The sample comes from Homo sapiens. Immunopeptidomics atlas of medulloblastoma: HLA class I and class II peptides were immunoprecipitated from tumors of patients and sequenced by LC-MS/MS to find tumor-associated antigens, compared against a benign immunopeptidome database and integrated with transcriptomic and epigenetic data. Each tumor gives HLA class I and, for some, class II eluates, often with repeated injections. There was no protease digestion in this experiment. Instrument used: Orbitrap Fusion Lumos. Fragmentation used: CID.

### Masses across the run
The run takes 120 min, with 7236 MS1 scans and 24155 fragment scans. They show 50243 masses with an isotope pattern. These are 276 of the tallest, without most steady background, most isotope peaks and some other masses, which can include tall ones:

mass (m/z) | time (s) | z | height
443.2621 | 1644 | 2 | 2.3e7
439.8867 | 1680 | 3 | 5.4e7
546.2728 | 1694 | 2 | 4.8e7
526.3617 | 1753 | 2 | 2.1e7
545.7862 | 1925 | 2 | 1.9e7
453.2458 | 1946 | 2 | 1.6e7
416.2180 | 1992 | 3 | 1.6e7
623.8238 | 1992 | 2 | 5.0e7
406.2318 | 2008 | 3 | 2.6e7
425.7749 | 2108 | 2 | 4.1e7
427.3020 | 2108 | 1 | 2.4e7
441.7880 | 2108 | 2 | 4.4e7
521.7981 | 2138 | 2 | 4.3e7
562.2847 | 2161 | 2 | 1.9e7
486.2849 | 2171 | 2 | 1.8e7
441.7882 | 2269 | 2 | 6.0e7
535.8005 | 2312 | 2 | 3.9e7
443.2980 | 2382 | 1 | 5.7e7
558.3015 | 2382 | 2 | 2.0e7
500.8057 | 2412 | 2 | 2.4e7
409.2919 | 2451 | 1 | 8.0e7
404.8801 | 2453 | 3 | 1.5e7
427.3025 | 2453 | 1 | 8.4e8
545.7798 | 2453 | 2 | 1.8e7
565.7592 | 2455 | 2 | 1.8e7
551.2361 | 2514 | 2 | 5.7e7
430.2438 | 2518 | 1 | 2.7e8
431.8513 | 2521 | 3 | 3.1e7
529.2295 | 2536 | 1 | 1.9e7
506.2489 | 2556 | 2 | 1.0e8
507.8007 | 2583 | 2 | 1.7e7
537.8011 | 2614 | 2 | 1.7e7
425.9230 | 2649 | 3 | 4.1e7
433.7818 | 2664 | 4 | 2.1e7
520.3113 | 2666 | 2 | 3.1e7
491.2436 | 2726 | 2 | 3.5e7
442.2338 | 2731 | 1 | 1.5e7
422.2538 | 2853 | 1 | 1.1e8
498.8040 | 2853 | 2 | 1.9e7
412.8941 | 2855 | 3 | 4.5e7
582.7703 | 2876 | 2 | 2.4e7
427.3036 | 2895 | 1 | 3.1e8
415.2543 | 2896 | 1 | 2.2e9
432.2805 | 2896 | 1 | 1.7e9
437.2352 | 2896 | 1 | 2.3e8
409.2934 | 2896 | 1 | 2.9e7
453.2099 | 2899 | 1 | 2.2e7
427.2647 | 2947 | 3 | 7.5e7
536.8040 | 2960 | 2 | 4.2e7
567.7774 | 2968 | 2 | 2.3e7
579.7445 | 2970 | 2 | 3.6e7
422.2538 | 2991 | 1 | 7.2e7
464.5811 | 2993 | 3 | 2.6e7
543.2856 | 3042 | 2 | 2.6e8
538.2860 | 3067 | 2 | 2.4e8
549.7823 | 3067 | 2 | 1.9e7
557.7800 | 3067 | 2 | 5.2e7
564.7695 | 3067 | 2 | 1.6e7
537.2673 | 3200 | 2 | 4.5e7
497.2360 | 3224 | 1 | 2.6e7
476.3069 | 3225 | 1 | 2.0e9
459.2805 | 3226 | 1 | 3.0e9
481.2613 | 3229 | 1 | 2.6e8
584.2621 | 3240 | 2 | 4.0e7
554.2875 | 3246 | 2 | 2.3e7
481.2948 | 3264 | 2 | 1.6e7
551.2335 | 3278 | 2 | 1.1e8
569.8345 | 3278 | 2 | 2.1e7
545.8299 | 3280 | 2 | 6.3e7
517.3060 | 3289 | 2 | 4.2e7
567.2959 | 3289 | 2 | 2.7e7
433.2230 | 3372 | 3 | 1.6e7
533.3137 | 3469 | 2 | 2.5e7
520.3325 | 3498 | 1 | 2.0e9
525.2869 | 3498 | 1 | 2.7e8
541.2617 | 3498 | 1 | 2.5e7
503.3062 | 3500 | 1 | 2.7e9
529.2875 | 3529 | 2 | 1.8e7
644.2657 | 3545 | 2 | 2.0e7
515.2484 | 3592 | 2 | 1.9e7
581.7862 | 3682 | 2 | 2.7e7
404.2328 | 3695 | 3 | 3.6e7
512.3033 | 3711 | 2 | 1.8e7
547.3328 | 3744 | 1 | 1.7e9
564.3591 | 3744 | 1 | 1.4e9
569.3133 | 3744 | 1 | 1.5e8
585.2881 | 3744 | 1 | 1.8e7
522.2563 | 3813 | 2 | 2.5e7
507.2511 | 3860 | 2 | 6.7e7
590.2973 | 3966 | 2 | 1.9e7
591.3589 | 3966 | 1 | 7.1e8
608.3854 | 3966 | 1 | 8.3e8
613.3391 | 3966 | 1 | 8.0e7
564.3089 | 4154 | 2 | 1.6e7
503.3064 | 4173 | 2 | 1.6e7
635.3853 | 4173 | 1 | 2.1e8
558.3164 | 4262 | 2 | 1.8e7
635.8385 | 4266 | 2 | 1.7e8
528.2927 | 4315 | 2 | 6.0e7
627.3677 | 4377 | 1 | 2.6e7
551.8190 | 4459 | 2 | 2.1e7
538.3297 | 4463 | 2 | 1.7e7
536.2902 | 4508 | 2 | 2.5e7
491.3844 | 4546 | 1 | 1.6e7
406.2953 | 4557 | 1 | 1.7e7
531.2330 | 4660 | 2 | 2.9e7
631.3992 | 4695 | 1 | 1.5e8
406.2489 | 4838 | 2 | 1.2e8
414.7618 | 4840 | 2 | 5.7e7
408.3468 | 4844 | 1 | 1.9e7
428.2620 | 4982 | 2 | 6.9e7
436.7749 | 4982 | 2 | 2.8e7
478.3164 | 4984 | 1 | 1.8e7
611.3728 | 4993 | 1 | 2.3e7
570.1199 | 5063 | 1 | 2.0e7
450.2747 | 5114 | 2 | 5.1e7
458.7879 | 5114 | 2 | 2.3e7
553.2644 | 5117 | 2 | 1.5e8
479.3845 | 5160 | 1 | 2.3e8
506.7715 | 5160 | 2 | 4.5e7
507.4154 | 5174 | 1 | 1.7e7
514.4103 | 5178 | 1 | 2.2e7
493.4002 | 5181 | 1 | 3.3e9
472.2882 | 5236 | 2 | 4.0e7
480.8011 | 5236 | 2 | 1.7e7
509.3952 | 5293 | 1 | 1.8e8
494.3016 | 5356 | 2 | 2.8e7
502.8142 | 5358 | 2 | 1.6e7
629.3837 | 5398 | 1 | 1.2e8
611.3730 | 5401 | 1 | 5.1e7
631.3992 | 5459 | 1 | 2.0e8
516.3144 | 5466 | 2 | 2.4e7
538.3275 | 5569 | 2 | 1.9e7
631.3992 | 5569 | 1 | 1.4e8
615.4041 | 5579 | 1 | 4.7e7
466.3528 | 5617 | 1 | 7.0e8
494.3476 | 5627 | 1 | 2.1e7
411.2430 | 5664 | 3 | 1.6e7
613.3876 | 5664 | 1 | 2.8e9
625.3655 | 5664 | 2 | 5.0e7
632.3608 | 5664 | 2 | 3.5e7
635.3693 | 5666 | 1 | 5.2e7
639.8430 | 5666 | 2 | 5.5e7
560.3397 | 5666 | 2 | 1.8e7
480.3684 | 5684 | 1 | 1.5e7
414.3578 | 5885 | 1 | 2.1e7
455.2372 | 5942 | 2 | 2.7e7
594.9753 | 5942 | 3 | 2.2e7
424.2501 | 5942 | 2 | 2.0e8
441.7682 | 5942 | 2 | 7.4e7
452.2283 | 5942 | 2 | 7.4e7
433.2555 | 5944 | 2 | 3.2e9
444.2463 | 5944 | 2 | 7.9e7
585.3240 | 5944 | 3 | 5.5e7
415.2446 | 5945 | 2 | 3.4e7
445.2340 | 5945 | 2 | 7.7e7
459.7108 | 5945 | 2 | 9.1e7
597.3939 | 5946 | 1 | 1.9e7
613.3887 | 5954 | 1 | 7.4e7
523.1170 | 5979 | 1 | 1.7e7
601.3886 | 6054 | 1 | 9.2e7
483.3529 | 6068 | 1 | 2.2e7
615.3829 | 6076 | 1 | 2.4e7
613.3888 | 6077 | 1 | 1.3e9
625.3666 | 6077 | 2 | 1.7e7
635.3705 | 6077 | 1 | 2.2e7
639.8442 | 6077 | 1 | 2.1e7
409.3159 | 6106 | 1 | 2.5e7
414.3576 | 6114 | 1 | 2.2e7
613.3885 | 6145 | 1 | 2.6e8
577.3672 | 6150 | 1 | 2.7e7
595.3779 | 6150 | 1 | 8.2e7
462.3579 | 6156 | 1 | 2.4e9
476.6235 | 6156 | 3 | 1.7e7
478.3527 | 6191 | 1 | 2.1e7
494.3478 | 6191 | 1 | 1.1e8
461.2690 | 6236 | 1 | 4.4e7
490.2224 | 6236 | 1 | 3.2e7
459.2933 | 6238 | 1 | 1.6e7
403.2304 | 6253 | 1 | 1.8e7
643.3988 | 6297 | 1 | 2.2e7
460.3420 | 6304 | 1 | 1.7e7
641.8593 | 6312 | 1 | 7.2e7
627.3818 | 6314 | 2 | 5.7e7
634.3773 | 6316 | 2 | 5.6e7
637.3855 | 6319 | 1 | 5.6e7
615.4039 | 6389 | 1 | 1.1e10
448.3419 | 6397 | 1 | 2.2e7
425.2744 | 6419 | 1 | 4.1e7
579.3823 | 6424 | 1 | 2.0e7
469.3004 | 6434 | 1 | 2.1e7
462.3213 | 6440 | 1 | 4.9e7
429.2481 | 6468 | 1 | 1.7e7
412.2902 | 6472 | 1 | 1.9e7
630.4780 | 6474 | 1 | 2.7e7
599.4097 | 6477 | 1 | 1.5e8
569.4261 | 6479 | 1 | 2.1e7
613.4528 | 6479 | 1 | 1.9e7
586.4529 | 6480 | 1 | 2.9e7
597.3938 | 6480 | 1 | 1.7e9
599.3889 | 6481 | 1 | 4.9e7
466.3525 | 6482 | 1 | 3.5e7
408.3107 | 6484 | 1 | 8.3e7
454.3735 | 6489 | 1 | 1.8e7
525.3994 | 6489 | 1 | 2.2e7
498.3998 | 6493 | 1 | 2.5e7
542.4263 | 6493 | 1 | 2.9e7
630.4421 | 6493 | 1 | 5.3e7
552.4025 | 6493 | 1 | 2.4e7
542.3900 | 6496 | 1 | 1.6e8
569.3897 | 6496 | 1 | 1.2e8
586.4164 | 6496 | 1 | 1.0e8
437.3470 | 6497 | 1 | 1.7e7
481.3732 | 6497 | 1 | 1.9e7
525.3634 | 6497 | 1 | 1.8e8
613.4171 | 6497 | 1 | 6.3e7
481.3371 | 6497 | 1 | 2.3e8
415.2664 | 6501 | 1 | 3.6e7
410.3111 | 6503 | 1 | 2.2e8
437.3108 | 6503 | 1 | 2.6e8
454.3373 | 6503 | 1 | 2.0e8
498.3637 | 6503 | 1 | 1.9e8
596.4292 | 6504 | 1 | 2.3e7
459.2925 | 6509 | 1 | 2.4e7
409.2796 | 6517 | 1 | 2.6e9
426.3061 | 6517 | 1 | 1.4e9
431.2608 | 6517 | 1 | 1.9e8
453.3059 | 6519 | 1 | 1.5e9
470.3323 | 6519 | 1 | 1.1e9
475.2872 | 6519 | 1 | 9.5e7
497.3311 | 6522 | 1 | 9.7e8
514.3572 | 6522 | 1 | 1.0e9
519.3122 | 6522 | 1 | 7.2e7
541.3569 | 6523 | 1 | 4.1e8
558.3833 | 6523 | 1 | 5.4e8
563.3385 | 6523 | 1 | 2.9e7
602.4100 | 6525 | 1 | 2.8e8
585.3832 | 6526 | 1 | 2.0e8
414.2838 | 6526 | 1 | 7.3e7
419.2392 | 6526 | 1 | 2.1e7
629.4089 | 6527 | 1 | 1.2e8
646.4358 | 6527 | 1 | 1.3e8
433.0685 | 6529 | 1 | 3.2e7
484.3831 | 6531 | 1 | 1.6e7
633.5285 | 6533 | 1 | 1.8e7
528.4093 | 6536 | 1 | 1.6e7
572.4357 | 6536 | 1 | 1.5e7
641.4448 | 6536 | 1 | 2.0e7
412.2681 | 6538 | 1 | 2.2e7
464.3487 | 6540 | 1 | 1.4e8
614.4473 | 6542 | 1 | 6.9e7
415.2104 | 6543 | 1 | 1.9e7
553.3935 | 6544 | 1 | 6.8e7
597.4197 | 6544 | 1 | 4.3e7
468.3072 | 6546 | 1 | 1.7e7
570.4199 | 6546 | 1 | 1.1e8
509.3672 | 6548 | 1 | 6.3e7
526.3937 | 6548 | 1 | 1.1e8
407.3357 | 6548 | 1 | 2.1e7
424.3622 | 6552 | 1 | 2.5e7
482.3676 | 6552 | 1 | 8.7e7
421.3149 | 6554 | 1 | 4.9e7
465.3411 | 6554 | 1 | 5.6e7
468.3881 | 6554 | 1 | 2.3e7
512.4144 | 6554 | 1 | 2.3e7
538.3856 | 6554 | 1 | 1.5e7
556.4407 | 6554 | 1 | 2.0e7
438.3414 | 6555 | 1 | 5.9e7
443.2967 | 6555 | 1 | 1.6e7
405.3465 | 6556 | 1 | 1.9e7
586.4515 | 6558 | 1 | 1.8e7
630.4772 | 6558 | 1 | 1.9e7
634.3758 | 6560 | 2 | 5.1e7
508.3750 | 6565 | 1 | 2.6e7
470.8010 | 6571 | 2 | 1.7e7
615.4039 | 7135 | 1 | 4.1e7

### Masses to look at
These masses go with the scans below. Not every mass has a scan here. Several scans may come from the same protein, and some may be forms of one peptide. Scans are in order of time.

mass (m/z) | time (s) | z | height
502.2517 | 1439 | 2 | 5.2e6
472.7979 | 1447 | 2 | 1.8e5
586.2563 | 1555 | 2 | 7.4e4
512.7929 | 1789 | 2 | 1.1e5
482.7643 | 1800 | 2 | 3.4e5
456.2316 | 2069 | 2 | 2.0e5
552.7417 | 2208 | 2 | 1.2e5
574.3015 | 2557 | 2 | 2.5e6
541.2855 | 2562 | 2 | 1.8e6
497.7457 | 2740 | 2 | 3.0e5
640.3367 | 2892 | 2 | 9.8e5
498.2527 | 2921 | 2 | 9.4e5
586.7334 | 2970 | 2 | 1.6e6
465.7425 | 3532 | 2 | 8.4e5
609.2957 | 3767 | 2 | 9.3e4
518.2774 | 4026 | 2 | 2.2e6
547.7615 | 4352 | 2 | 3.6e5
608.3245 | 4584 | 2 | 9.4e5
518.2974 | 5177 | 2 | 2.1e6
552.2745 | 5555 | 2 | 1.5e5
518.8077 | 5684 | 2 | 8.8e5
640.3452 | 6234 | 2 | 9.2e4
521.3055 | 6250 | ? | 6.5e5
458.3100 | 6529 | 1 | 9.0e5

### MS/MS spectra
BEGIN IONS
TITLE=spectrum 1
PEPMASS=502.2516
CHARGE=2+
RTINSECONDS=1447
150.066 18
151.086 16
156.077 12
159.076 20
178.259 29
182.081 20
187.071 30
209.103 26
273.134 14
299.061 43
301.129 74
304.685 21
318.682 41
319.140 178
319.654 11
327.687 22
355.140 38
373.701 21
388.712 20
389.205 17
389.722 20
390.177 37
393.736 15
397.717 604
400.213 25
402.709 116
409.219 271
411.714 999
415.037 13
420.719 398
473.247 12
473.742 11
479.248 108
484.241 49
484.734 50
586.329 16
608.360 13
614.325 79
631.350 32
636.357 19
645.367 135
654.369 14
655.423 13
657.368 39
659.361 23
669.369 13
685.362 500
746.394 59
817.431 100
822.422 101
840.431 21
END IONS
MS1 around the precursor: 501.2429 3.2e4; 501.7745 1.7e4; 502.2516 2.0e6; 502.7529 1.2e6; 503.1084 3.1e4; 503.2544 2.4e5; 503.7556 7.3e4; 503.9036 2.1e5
First choice: GEASRLAHY
Estimated confidence: 99%
Peaks accounted for: a2 (159.076); y1 (182.081); b2 (187.071); int. AH (209.103); y2-H2O (301.129); y2 (319.140); y6^2 (373.701); y3 (390.177); y7-H2O^2 (400.213); b8-H2O^2 (402.709); y7^2 (409.219); b8^2 (411.714); y8^2 (473.742); a6 (586.329); b6 (614.325); a7 (657.368); y5 (659.361); b7 (685.362); y6 (746.394); y7 (817.431); b8 (822.422)

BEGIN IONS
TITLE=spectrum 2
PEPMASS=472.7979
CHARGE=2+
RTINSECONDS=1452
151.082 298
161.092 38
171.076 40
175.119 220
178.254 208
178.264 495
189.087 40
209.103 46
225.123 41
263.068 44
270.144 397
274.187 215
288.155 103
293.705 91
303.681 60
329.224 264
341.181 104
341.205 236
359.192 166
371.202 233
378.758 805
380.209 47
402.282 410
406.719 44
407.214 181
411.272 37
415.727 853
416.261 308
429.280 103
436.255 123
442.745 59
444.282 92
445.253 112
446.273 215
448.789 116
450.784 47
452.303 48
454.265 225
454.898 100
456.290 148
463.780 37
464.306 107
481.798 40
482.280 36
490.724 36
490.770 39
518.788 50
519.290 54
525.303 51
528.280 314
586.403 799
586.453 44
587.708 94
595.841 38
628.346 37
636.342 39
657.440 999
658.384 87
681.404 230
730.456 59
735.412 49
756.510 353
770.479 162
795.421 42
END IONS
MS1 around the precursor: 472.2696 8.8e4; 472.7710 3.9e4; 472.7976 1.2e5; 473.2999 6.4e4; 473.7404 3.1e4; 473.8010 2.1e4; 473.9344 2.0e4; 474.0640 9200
First choice: STVALAKVR
Estimated confidence: 99%
Peaks accounted for: a2 (161.092); b2-H2O (171.076); y1 (175.119); b2 (189.087); b3-H2O (270.144); y2 (274.187); b3 (288.155); y5^2 (293.705); y6^2 (329.224); b4-H2O (341.181); b4 (359.192); y7^2 (378.758); y3 (402.282); y8^2 (429.280); b5-H2O (454.265); y4-NH3 (456.290); b6-H2O (525.303); y5 (586.403); y6 (657.440); y7 (756.510); b8 (770.479)

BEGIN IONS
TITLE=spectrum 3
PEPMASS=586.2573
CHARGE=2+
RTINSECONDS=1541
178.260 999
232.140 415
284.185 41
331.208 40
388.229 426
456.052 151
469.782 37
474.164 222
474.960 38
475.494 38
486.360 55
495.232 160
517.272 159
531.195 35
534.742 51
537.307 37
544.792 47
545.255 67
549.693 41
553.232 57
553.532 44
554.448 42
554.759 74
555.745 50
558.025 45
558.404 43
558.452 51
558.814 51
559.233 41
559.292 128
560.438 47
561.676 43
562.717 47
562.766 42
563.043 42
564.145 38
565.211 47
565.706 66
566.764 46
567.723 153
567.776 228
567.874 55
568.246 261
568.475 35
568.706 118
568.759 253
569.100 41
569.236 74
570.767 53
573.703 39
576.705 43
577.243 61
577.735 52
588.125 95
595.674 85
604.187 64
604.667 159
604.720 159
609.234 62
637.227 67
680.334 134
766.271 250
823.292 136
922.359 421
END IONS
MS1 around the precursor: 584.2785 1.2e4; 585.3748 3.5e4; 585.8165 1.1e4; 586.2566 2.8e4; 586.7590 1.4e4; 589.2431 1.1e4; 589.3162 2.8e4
First choice: ETNM(ox)YEGVGR
Estimated confidence: 99%
Peaks accounted for: y2 (232.140); y3 (331.208); y4 (388.229); b4-H2O (474.164); y5 (517.272); b5-H2O (637.227); y6 (680.334); b6-H2O (766.271); b7-H2O (823.292); b8-H2O (922.359)

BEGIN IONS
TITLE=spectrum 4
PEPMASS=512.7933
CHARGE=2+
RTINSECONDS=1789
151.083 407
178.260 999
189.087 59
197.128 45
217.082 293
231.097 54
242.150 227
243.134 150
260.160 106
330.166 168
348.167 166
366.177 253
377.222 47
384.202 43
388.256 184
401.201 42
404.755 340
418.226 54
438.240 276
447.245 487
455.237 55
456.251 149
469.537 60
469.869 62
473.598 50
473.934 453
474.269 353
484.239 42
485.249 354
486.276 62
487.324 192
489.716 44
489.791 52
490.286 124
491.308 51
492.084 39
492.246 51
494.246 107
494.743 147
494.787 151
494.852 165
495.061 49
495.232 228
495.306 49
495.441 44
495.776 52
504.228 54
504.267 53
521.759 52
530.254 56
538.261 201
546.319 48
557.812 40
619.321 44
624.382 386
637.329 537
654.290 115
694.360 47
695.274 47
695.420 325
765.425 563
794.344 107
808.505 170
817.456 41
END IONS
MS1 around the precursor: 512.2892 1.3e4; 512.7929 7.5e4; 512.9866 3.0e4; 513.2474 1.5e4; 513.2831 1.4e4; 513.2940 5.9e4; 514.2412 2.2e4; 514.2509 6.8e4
First choice: SELAHVKQL
Estimated confidence: 99%
Peaks accounted for: a2 (189.087); b2 (217.082); y2-H2O (242.150); y2-NH3 (243.134); y2 (260.160); b3 (330.166); y3 (388.256); b4 (401.201); y7^2 (404.755); b8-H2O^2 (438.240); b8^2 (447.245); y4 (487.324); b5 (538.261); b6-H2O (619.321); y5 (624.382); b6 (637.329); y6 (695.420); b7 (765.425); y7 (808.505)

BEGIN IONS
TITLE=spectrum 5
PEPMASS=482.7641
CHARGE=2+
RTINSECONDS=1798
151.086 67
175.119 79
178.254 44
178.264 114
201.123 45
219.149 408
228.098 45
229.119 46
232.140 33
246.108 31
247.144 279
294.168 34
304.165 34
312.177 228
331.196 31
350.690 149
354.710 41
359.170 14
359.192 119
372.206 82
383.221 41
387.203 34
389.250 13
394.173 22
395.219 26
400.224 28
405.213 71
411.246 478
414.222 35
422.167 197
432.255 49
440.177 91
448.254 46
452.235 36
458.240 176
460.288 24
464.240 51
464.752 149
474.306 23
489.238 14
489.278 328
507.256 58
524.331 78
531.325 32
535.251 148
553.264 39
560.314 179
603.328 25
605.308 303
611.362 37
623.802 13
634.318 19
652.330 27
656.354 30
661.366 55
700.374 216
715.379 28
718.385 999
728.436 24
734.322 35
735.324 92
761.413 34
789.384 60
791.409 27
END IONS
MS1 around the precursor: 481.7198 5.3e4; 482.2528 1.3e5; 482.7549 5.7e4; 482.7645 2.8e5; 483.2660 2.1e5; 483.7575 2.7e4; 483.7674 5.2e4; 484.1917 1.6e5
First choice: FVGTAGTVGR
Estimated confidence: 99%
Peaks accounted for: y1 (175.119); int. TV (201.123); a2 (219.149); y2 (232.140); b2 (247.144); b3 (304.165); y8-H2O^2 (350.690); b4-H2O (387.203); y9-H2O^2 (400.224); b4 (405.213); y4 (432.255); b5-H2O (458.240); y5 (489.278); y6 (560.314); b7 (634.318); y7 (661.366); y8-H2O (700.374); b8-H2O (715.379); y8 (718.385)
Likely also present: MATEAARTL, 2+, precursor 482.25. Ions: y3 (389.250); y4 (460.288); y5 (531.325); y7 (761.413)

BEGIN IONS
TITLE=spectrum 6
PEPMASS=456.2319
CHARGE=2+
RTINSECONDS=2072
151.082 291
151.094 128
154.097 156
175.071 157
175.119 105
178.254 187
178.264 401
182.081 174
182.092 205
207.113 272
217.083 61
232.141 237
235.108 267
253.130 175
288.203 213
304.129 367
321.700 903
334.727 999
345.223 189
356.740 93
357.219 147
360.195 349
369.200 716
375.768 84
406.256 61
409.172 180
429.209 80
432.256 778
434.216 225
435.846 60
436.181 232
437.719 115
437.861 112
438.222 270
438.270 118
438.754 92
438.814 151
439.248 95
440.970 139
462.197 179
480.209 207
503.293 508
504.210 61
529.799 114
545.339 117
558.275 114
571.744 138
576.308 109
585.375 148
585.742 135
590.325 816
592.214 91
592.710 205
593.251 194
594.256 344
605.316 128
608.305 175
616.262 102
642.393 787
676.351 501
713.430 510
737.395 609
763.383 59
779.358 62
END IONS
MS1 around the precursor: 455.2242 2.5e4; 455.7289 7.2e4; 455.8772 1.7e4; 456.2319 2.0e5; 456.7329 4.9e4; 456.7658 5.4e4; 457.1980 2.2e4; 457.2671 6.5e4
First choice: SSFSASLGR
Estimated confidence: 99%
Peaks accounted for: b2 (175.071); y1 (175.119); y2 (232.141); b3-H2O (304.129); y3 (345.223); y7-H2O^2 (360.195); y7^2 (369.200); b4 (409.172); y4 (432.256); b5-H2O (462.197); b5 (480.209); y5 (503.293); y6 (590.325); y7 (737.395)

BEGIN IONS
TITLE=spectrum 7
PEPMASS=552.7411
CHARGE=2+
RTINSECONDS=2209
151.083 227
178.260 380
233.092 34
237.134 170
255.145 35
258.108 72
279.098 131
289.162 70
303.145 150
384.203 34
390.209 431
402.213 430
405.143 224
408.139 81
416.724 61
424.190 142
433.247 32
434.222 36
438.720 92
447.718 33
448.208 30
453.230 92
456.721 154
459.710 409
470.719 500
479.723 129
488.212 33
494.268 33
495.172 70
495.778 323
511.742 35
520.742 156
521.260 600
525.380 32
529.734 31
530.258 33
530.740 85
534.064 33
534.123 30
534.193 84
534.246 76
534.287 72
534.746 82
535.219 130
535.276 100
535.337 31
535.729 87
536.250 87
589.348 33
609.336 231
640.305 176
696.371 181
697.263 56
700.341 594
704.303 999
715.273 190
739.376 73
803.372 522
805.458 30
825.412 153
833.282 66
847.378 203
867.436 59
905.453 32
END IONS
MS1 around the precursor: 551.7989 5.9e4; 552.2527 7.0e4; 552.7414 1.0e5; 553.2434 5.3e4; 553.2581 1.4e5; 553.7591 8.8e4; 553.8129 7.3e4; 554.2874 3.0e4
First choice: DAAM(ox)FYTNR
Estimated confidence: 99%
Peaks accounted for: b3 (258.108); y2 (289.162); y3 (390.209); b4 (405.143); y6^2 (424.190); y7^2 (459.710); b5-CH4SO (488.212); precursor-CH4SO^2 (520.742); y4-NH3 (536.250); b6-H2O (697.263); y5 (700.341); b6 (715.273); y6 (847.378)

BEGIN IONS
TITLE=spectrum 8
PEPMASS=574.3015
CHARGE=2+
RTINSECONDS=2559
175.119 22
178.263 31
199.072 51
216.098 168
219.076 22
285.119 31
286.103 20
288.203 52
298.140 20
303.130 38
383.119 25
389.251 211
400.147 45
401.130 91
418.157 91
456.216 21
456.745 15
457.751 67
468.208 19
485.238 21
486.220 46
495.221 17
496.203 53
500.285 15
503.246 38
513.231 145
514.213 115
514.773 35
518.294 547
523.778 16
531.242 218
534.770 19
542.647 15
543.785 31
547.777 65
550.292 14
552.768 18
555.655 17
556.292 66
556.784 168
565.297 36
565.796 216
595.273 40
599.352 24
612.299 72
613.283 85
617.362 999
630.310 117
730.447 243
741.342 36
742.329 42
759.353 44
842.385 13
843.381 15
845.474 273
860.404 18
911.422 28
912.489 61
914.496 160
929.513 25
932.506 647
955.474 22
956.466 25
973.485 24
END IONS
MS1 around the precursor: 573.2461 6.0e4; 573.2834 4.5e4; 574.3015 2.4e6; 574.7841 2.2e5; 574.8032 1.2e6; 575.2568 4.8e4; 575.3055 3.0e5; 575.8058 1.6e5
First choice: TNSDIVETLR
Estimated confidence: 99%
Peaks accounted for: y1 (175.119); b2-NH3 (199.072); b2 (216.098); b3-H2O (285.119); b3-NH3 (286.103); y2 (288.203); b3 (303.130); y3 (389.251); b4-H2O (400.147); b4-NH3 (401.130); b4 (418.157); y8-H2O^2 (457.751); y4-H2O (500.285); a5 (503.246); b5-H2O (513.231); b5-NH3 (514.213); y9-H2O^2 (514.773); y4 (518.294); y9^2 (523.778); b5 (531.242); precursor-H2O^2 (565.297); y5-H2O (599.352); b6-H2O (612.299); b6-NH3 (613.283); y5 (617.362); b6 (630.310); y6 (730.447); b7-H2O (741.342); b7-NH3 (742.329); b7 (759.353); b8-H2O (842.385); b8-NH3 (843.381); y7 (845.474); b8 (860.404); y8-H2O (914.496); y8 (932.506); b9-H2O (955.474); b9-NH3 (956.466); b9 (973.485)

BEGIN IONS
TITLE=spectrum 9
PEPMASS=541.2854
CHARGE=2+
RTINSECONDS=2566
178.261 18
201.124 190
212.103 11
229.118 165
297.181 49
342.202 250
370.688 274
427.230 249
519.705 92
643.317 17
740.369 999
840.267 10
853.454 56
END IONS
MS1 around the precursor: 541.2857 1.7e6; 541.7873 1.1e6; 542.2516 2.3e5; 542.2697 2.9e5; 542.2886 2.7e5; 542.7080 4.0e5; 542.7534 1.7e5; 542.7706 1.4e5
First choice: DIIPNPQER
Estimated confidence: 90%
Peaks accounted for: a2 (201.124); int. PN (212.103); b2 (229.118); b3 (342.202); y6^2 (370.688); y7^2 (427.230); y5 (643.317); y6 (740.369); y7 (853.454)

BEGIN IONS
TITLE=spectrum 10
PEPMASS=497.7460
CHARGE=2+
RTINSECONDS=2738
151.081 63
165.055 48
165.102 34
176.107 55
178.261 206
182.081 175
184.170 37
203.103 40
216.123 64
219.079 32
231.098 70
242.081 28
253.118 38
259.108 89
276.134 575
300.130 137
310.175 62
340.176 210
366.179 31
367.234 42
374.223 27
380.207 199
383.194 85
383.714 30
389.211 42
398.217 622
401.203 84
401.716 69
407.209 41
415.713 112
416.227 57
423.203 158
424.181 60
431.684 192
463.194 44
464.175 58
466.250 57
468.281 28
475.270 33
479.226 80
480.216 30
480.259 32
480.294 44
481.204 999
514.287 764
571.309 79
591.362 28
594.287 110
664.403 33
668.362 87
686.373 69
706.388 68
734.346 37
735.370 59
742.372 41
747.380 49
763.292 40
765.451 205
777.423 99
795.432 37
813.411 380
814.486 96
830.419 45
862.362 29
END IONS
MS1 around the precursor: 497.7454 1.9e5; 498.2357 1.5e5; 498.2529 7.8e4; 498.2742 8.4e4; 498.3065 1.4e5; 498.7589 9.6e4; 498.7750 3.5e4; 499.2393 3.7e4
First choice: IESAIGGNAY
Estimated confidence: 99%
Peaks accounted for: y1 (182.081); y2 (253.118); int. GGNA (300.130); b4-H2O (383.194); b4 (401.203); y4 (424.181); y5-NH3 (464.175); y5 (481.204); b5 (514.287); b6 (571.309); y6 (594.287); y8-H2O (734.346); b8 (742.372); b9 (813.411)

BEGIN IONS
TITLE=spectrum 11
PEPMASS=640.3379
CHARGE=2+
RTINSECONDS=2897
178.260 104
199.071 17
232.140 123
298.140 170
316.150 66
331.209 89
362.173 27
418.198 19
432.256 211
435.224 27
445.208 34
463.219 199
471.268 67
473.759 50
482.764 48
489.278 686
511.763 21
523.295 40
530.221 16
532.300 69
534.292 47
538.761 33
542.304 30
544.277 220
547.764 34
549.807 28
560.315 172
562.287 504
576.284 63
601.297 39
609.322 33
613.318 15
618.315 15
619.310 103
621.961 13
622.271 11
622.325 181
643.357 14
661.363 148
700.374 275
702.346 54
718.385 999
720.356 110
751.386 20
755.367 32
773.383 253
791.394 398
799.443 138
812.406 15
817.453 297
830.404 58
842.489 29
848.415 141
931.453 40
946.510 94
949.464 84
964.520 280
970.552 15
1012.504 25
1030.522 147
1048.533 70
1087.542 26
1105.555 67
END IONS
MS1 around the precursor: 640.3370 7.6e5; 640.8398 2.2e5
Compared with scan 5, this peptide measures about 315.15 Da heavier. Shared peaks include that scan's y2, y4, y5, y6, y7 and y8. Shifted by that mass: scan 5's b2 to 562.287 (b5 here), b3 to 619.310 (b6 here), b4 to 720.356 (b7 here), b7 to 949.464 (b10 here).
First choice: DTVFVGTAGTVGR
Estimated confidence: 99%
Peaks accounted for: b2-H2O (199.071); y2 (232.140); b3-H2O (298.140); b3 (316.150); y3 (331.209); y4 (432.256); a4 (435.224); b4-H2O (445.208); b4 (463.219); y5-H2O (471.268); y10-H2O^2 (473.759); y10^2 (482.764); y5 (489.278); y11-H2O^2 (523.295); y11^2 (532.300); a5 (534.292); y6-H2O (542.304); b5-H2O (544.277); y6 (560.315); b5 (562.287); b6-H2O (601.297); b6 (619.310); y7-H2O (643.357); y7 (661.363); y8-H2O (700.374); b7-H2O (702.346); y8 (718.385); b7 (720.356); b8-H2O (773.383); b8 (791.394); y9-H2O (799.443); y9 (817.453); b9-H2O (830.404); b9 (848.415); b10-H2O (931.453); y10-H2O (946.510); b10 (949.464); y10 (964.520); b11-H2O (1030.522); b11 (1048.533); b12-H2O (1087.542); b12 (1105.555)

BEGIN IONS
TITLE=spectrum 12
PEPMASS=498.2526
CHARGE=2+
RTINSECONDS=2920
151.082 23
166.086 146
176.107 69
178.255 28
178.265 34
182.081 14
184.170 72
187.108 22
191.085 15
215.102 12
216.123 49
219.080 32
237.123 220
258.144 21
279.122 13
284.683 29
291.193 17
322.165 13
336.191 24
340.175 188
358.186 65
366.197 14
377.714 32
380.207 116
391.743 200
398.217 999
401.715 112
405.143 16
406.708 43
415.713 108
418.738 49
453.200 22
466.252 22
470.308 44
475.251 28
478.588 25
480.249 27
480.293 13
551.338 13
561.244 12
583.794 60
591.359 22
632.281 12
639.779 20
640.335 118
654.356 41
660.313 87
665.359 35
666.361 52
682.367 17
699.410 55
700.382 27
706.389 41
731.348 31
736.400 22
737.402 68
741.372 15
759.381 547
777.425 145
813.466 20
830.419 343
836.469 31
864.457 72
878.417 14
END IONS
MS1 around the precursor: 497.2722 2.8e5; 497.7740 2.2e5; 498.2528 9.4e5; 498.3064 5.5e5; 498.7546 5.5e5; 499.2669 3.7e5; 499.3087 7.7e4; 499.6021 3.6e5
First choice: MSADRVVAF
Estimated confidence: 99%
Peaks accounted for: y1 (166.086); a2 (191.085); b2 (219.080); y2 (237.123); y3 (336.191); y7-H2O^2 (380.207); b4 (405.143); b8-H2O^2 (406.708); b8^2 (415.713); b5 (561.244); y5 (591.359); b6 (660.313); y6 (706.389); b7-H2O (741.372); b7 (759.381); y7 (777.425); b8 (830.419); y8 (864.457)

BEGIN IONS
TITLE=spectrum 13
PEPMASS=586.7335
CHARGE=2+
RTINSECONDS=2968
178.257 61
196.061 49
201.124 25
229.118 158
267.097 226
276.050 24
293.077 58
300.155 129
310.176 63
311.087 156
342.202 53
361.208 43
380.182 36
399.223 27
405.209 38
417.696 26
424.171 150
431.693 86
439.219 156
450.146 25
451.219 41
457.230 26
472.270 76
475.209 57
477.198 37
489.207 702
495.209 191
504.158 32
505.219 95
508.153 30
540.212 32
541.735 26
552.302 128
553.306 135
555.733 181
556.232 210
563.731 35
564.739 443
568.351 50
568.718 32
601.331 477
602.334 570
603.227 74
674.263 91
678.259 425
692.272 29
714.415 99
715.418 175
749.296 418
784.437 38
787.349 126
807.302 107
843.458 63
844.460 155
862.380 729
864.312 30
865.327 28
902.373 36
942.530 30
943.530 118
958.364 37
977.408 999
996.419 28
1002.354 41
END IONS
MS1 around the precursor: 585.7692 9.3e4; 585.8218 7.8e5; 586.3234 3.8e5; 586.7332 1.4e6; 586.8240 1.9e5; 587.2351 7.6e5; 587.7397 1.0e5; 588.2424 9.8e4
First choice: unassigned
Some peaks fit a peptide that may have been co-isolated: EVVELPVTER, 2+, precursor 585.82. Ions: b2 (229.118); y3 (405.209); b4 (457.230); y5 (601.331); y6 (714.415); y7 (843.458); y8 (942.530)

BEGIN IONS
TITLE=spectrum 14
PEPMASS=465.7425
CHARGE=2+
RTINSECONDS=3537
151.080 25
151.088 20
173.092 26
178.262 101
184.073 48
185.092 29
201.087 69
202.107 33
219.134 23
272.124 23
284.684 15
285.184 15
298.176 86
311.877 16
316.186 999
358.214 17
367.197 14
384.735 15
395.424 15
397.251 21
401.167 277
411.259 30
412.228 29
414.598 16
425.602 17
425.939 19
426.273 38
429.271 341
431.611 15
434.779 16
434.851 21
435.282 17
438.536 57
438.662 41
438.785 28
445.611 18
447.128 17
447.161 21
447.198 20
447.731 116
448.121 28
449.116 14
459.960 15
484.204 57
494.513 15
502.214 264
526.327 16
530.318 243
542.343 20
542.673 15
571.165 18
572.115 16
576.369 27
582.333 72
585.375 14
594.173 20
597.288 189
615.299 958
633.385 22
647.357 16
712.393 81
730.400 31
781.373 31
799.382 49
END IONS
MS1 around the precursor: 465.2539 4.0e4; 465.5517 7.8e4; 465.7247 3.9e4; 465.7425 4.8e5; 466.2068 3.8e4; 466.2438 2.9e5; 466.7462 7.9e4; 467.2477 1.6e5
First choice: AEAETLPSL
Estimated confidence: 99%
Peaks accounted for: a2 (173.092); int. PS (185.092); b2 (201.087); y2 (219.134); b3 (272.124); y3-H2O (298.176); y3 (316.186); b4 (401.167); y4-H2O (411.259); y4 (429.271); b5-H2O (484.204); b5 (502.214); y5 (530.318); b6-H2O (597.288); b6 (615.299); y7-H2O (712.393); y7 (730.400); b8-H2O (781.373); b8 (799.382)

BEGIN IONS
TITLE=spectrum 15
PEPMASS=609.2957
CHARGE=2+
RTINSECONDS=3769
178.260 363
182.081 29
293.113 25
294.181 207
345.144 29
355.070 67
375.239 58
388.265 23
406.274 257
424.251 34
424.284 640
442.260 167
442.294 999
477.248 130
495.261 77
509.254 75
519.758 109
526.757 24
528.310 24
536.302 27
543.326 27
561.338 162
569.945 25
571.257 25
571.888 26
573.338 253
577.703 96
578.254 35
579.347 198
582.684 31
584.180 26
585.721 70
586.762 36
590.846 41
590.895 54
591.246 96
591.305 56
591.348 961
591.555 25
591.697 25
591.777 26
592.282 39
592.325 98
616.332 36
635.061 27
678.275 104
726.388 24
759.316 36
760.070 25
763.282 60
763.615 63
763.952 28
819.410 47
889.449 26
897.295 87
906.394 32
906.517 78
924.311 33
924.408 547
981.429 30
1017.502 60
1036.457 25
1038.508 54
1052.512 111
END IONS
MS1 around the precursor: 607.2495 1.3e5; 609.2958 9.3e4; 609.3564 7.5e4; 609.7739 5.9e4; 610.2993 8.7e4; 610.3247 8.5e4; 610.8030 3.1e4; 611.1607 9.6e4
First choice: AEQYDAFVKF
Estimated confidence: 99%
Peaks accounted for: y2 (294.181); y3-H2O (375.239); y8^2 (509.254); b9^2 (526.757); b6 (678.275); y6 (726.388); y7 (889.449); b8-H2O (906.394); b8 (924.408); y8 (1017.502); b9 (1052.512)

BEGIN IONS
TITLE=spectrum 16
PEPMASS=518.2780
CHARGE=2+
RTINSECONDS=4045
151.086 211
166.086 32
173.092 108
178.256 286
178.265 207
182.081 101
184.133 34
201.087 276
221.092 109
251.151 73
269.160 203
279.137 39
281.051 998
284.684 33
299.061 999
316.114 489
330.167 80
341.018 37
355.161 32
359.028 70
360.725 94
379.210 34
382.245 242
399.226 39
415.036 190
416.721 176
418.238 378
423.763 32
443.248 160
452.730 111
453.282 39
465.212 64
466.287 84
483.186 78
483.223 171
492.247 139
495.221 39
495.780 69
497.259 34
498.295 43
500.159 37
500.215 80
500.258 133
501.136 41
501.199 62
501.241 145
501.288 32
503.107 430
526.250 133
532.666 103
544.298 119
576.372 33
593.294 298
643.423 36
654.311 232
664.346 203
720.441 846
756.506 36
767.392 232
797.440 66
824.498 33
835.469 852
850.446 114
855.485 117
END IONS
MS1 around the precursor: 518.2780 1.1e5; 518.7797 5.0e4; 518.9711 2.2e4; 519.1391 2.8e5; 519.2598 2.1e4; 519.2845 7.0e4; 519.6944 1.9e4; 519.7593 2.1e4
First choice: AEDPLGAIHL
Estimated confidence: 99%
Peaks accounted for: a2 (173.092); b2 (201.087); y2-H2O (251.151); y2 (269.160); b3 (316.114); y7^2 (360.725); int. GAIH (379.210); y3 (382.245); y8^2 (418.238); b9^2 (452.730); y4 (453.282); b5 (526.250); b7 (654.311); y7 (720.441); b8 (767.392); y8 (835.469)

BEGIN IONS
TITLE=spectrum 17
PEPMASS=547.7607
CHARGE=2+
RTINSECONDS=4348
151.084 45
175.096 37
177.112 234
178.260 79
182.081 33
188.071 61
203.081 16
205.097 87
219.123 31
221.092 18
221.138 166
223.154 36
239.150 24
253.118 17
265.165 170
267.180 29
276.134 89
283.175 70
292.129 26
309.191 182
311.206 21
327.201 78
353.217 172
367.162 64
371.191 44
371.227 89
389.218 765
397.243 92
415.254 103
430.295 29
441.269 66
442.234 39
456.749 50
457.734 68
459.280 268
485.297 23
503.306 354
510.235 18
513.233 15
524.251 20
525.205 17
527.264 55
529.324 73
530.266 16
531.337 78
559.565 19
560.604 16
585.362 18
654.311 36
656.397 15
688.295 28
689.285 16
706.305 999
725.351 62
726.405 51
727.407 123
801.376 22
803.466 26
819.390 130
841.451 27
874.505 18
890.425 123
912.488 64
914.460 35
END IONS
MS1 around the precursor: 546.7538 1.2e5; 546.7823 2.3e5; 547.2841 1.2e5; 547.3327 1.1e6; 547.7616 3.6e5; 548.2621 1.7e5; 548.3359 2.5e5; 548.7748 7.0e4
First choice: EEYQGVIAW
Estimated confidence: 65%
Peaks accounted for: y1 (205.097); y2 (276.134); y3 (389.218); b6-H2O (688.295); b6 (706.305); b7-H2O (801.376); b7 (819.390); b8 (890.425)
Likely also present: QEIPGEFIY, 2+, precursor 548.27. Ions: y1 (182.081); b3 (371.191); y3 (442.234); b6 (654.311); y6 (725.351); b8 (914.460)

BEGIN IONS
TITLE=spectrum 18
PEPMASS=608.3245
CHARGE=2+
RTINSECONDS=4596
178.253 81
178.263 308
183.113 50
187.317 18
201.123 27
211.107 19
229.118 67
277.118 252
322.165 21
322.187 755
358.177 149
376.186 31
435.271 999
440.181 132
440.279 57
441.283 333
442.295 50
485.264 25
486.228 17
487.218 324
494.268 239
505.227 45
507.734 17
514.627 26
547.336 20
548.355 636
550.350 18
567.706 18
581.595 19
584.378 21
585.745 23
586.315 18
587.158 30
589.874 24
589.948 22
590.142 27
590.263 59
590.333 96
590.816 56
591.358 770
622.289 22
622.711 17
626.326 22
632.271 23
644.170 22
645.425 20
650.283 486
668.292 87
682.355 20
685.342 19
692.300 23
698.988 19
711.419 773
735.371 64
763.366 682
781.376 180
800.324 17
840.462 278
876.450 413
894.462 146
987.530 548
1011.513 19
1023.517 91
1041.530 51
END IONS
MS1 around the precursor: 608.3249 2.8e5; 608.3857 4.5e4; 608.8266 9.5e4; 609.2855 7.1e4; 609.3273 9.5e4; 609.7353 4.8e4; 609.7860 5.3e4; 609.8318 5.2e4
First choice: EVFEYIIFR
Estimated confidence: 99%
Peaks accounted for: a2 (201.123); b2-H2O (211.107); b2 (229.118); int. FE (277.118); y2 (322.187); b3-H2O (358.177); b3 (376.186); y3 (435.271); int. FEY (440.181); y7-H2O^2 (485.264); b4-H2O (487.218); y7^2 (494.268); b4 (505.227); y4 (548.355); b5-H2O (650.283); b5 (668.292); y5 (711.419); b6-H2O (763.366); b6 (781.376); y6 (840.462); b7-H2O (876.450); b7 (894.462); y7 (987.530); b8-H2O (1023.517); b8 (1041.530)

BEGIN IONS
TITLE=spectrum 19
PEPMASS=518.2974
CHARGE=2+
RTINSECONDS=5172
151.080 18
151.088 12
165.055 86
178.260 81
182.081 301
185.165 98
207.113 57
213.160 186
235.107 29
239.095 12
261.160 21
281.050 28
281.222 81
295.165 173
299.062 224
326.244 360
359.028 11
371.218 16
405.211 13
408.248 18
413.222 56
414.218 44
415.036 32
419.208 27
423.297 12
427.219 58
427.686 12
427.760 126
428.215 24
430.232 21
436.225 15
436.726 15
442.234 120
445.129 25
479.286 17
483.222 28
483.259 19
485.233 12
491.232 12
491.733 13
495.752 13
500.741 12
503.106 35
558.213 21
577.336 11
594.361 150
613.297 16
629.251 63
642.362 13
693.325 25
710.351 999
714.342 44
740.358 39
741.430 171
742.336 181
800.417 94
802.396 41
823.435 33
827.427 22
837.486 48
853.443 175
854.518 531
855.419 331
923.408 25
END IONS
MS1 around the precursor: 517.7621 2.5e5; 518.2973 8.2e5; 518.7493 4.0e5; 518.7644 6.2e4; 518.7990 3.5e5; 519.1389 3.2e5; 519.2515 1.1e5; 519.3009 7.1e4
First choice: IVLPGNFLY
Estimated confidence: 99%
Peaks accounted for: y1 (182.081); a2 (185.165); b2 (213.160); int. FL (261.160); y2 (295.165); b3 (326.244); b4 (423.297); y3 (442.234); b6-NH3 (577.336); b6 (594.361); y5 (613.297); y6-NH3 (693.325); y6 (710.351); b7 (741.430); y7 (823.435); b8-NH3 (837.486); b8 (854.518)

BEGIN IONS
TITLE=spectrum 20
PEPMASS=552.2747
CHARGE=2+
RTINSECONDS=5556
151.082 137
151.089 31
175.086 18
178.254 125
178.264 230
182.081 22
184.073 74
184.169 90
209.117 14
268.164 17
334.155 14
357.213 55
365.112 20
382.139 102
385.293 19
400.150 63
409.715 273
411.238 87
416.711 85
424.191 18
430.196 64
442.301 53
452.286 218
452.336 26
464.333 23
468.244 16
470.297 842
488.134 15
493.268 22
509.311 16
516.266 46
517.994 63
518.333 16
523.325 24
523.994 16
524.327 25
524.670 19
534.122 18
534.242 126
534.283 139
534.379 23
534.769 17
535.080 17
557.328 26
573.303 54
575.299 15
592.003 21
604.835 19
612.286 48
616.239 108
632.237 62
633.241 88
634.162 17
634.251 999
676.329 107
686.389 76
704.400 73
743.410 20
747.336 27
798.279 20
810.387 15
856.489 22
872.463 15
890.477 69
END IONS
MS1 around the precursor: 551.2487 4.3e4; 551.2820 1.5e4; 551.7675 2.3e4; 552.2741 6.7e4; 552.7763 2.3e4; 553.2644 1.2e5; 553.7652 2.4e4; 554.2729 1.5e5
First choice: unidentified

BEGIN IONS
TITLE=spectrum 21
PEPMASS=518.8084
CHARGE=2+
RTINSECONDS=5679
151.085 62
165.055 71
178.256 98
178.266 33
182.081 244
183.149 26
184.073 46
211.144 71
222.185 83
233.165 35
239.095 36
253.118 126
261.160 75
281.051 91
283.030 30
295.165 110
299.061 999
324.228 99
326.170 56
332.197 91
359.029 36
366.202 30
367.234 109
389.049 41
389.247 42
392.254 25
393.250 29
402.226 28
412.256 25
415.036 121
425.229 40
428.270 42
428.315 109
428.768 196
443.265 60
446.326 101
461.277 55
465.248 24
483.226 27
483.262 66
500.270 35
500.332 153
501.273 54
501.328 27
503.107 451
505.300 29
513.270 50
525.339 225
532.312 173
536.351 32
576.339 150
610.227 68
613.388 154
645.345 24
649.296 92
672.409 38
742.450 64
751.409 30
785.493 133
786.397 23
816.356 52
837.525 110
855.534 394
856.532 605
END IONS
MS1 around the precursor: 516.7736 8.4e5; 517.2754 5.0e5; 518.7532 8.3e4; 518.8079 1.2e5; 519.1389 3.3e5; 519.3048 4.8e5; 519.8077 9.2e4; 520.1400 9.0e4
First choice: LFSIAPLIY
Estimated confidence: 99%
Peaks accounted for: y1 (182.081); a2 (233.165); b2 (261.160); y2 (295.165); int. PLI (324.228); b4-H2O (443.265); b4 (461.277); y4 (505.300); b5 (532.312); y5 (576.339); b7 (742.450); b8-H2O (837.525); b8 (855.534)

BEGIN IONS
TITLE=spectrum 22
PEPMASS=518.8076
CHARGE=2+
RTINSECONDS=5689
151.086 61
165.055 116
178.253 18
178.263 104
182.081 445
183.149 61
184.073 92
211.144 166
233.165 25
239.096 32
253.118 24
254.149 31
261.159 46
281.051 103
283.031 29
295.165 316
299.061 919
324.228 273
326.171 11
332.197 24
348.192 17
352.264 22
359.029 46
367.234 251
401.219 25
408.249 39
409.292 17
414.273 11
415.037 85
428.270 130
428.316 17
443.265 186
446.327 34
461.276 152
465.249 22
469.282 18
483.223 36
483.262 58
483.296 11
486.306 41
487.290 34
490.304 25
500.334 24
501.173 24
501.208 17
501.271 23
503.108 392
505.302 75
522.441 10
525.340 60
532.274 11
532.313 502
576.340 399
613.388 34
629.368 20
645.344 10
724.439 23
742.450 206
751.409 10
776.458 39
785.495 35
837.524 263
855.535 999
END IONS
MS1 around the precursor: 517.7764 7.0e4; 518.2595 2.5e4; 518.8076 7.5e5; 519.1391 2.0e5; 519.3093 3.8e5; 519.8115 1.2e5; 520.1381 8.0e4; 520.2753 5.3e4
Same precursor as scan 21 and at about the same time. The peaks in common include scan 21's b4, b5, b7, b8, y1, y2, y4 and y5.
First choice: LFSIAPLIY
Estimated confidence: 99%
Peaks accounted for: y1 (182.081); int. PL-CO (183.149); int. PL (211.144); a2 (233.165); b2 (261.159); y2 (295.165); int. PLI (324.228); b3 (348.192); y3 (408.249); b4-H2O (443.265); b4 (461.276); y4-H2O (487.290); y4 (505.302); b5 (532.313); y5 (576.340); b6 (629.368); b7-H2O (724.439); b7 (742.450); y7 (776.458); b8-H2O (837.524); b8 (855.535)

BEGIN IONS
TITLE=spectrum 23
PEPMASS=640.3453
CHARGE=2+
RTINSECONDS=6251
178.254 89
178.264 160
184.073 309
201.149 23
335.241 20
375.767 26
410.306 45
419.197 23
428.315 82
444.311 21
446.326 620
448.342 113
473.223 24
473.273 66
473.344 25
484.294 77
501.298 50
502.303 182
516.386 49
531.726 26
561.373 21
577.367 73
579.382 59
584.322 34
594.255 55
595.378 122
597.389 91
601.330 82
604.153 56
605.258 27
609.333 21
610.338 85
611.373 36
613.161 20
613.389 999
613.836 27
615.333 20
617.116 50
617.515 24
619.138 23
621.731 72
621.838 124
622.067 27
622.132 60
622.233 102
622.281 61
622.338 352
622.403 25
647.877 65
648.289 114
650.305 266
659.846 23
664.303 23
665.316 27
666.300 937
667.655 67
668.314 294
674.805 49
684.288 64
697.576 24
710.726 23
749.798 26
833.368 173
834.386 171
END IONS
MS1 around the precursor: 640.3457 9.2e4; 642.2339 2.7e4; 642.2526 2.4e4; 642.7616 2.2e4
First choice: no peptide assigned

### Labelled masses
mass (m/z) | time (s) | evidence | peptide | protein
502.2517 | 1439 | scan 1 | GEASRLAHY | H2BC12 (or a close relative)
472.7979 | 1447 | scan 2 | STVALAKVR | LSM14A (or a close relative)
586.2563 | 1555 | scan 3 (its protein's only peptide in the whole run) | ETNM(ox)YEGVGR | PFDN1 (rests on one peptide)
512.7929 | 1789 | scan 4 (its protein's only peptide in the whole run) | SELAHVKQL | PRKD2 (rests on one peptide)
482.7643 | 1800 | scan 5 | FVGTAGTVGR | TSPYL5
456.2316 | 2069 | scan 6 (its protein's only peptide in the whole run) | SSFSASLGR | PRRC2B (rests on one peptide)
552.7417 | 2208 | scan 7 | DAAM(ox)FYTNR | CAP1
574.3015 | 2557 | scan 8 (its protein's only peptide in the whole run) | TNSDIVETLR | MEF2C (rests on one peptide)
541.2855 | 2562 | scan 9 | DIIPNPQER | HSP90AB1 (or a close relative)
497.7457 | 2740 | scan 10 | IESAIGGNAY | DYNLT1
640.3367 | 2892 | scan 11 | DTVFVGTAGTVGR | TSPYL5
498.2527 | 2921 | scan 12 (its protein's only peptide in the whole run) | MSADRVVAF | NR2F2 (or a close relative) (rests on one peptide)
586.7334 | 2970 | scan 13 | unknown | -
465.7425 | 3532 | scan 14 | AEAETLPSL | PAPSS2
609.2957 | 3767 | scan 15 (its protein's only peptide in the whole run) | AEQYDAFVKF | AKIRIN2 (rests on one peptide)
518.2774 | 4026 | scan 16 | AEDPLGAIHL | PLEK
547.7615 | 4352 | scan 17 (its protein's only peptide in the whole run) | EEYQGVIAW (uncertain) | ERFL (or a close relative), if the peptide is right (rests on one peptide)
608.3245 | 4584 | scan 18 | EVFEYIIFR | LSM14A
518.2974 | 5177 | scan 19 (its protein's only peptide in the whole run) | IVLPGNFLY | AFG2A (rests on one peptide)
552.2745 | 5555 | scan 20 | unknown | -
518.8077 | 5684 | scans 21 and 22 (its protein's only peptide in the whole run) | LFSIAPLIY | JAGN1 (rests on one peptide)
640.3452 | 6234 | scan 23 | unknown | -
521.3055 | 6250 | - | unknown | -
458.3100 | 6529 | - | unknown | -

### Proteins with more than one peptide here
- Scans 2 and 18: 2 peptides of Protein LSM14 homolog A (LSM14A, Q8ND56). These scans cover residues 34-42 and 60-68 of its 463 residues. 1 of the peptides could also come from a close relative.
- Scans 5 and 11: 2 peptides of Testis-specific Y-encoded-like protein 5 (TSPYL5, Q86VY4). These scans cover residues 119-131 of its 417 residues.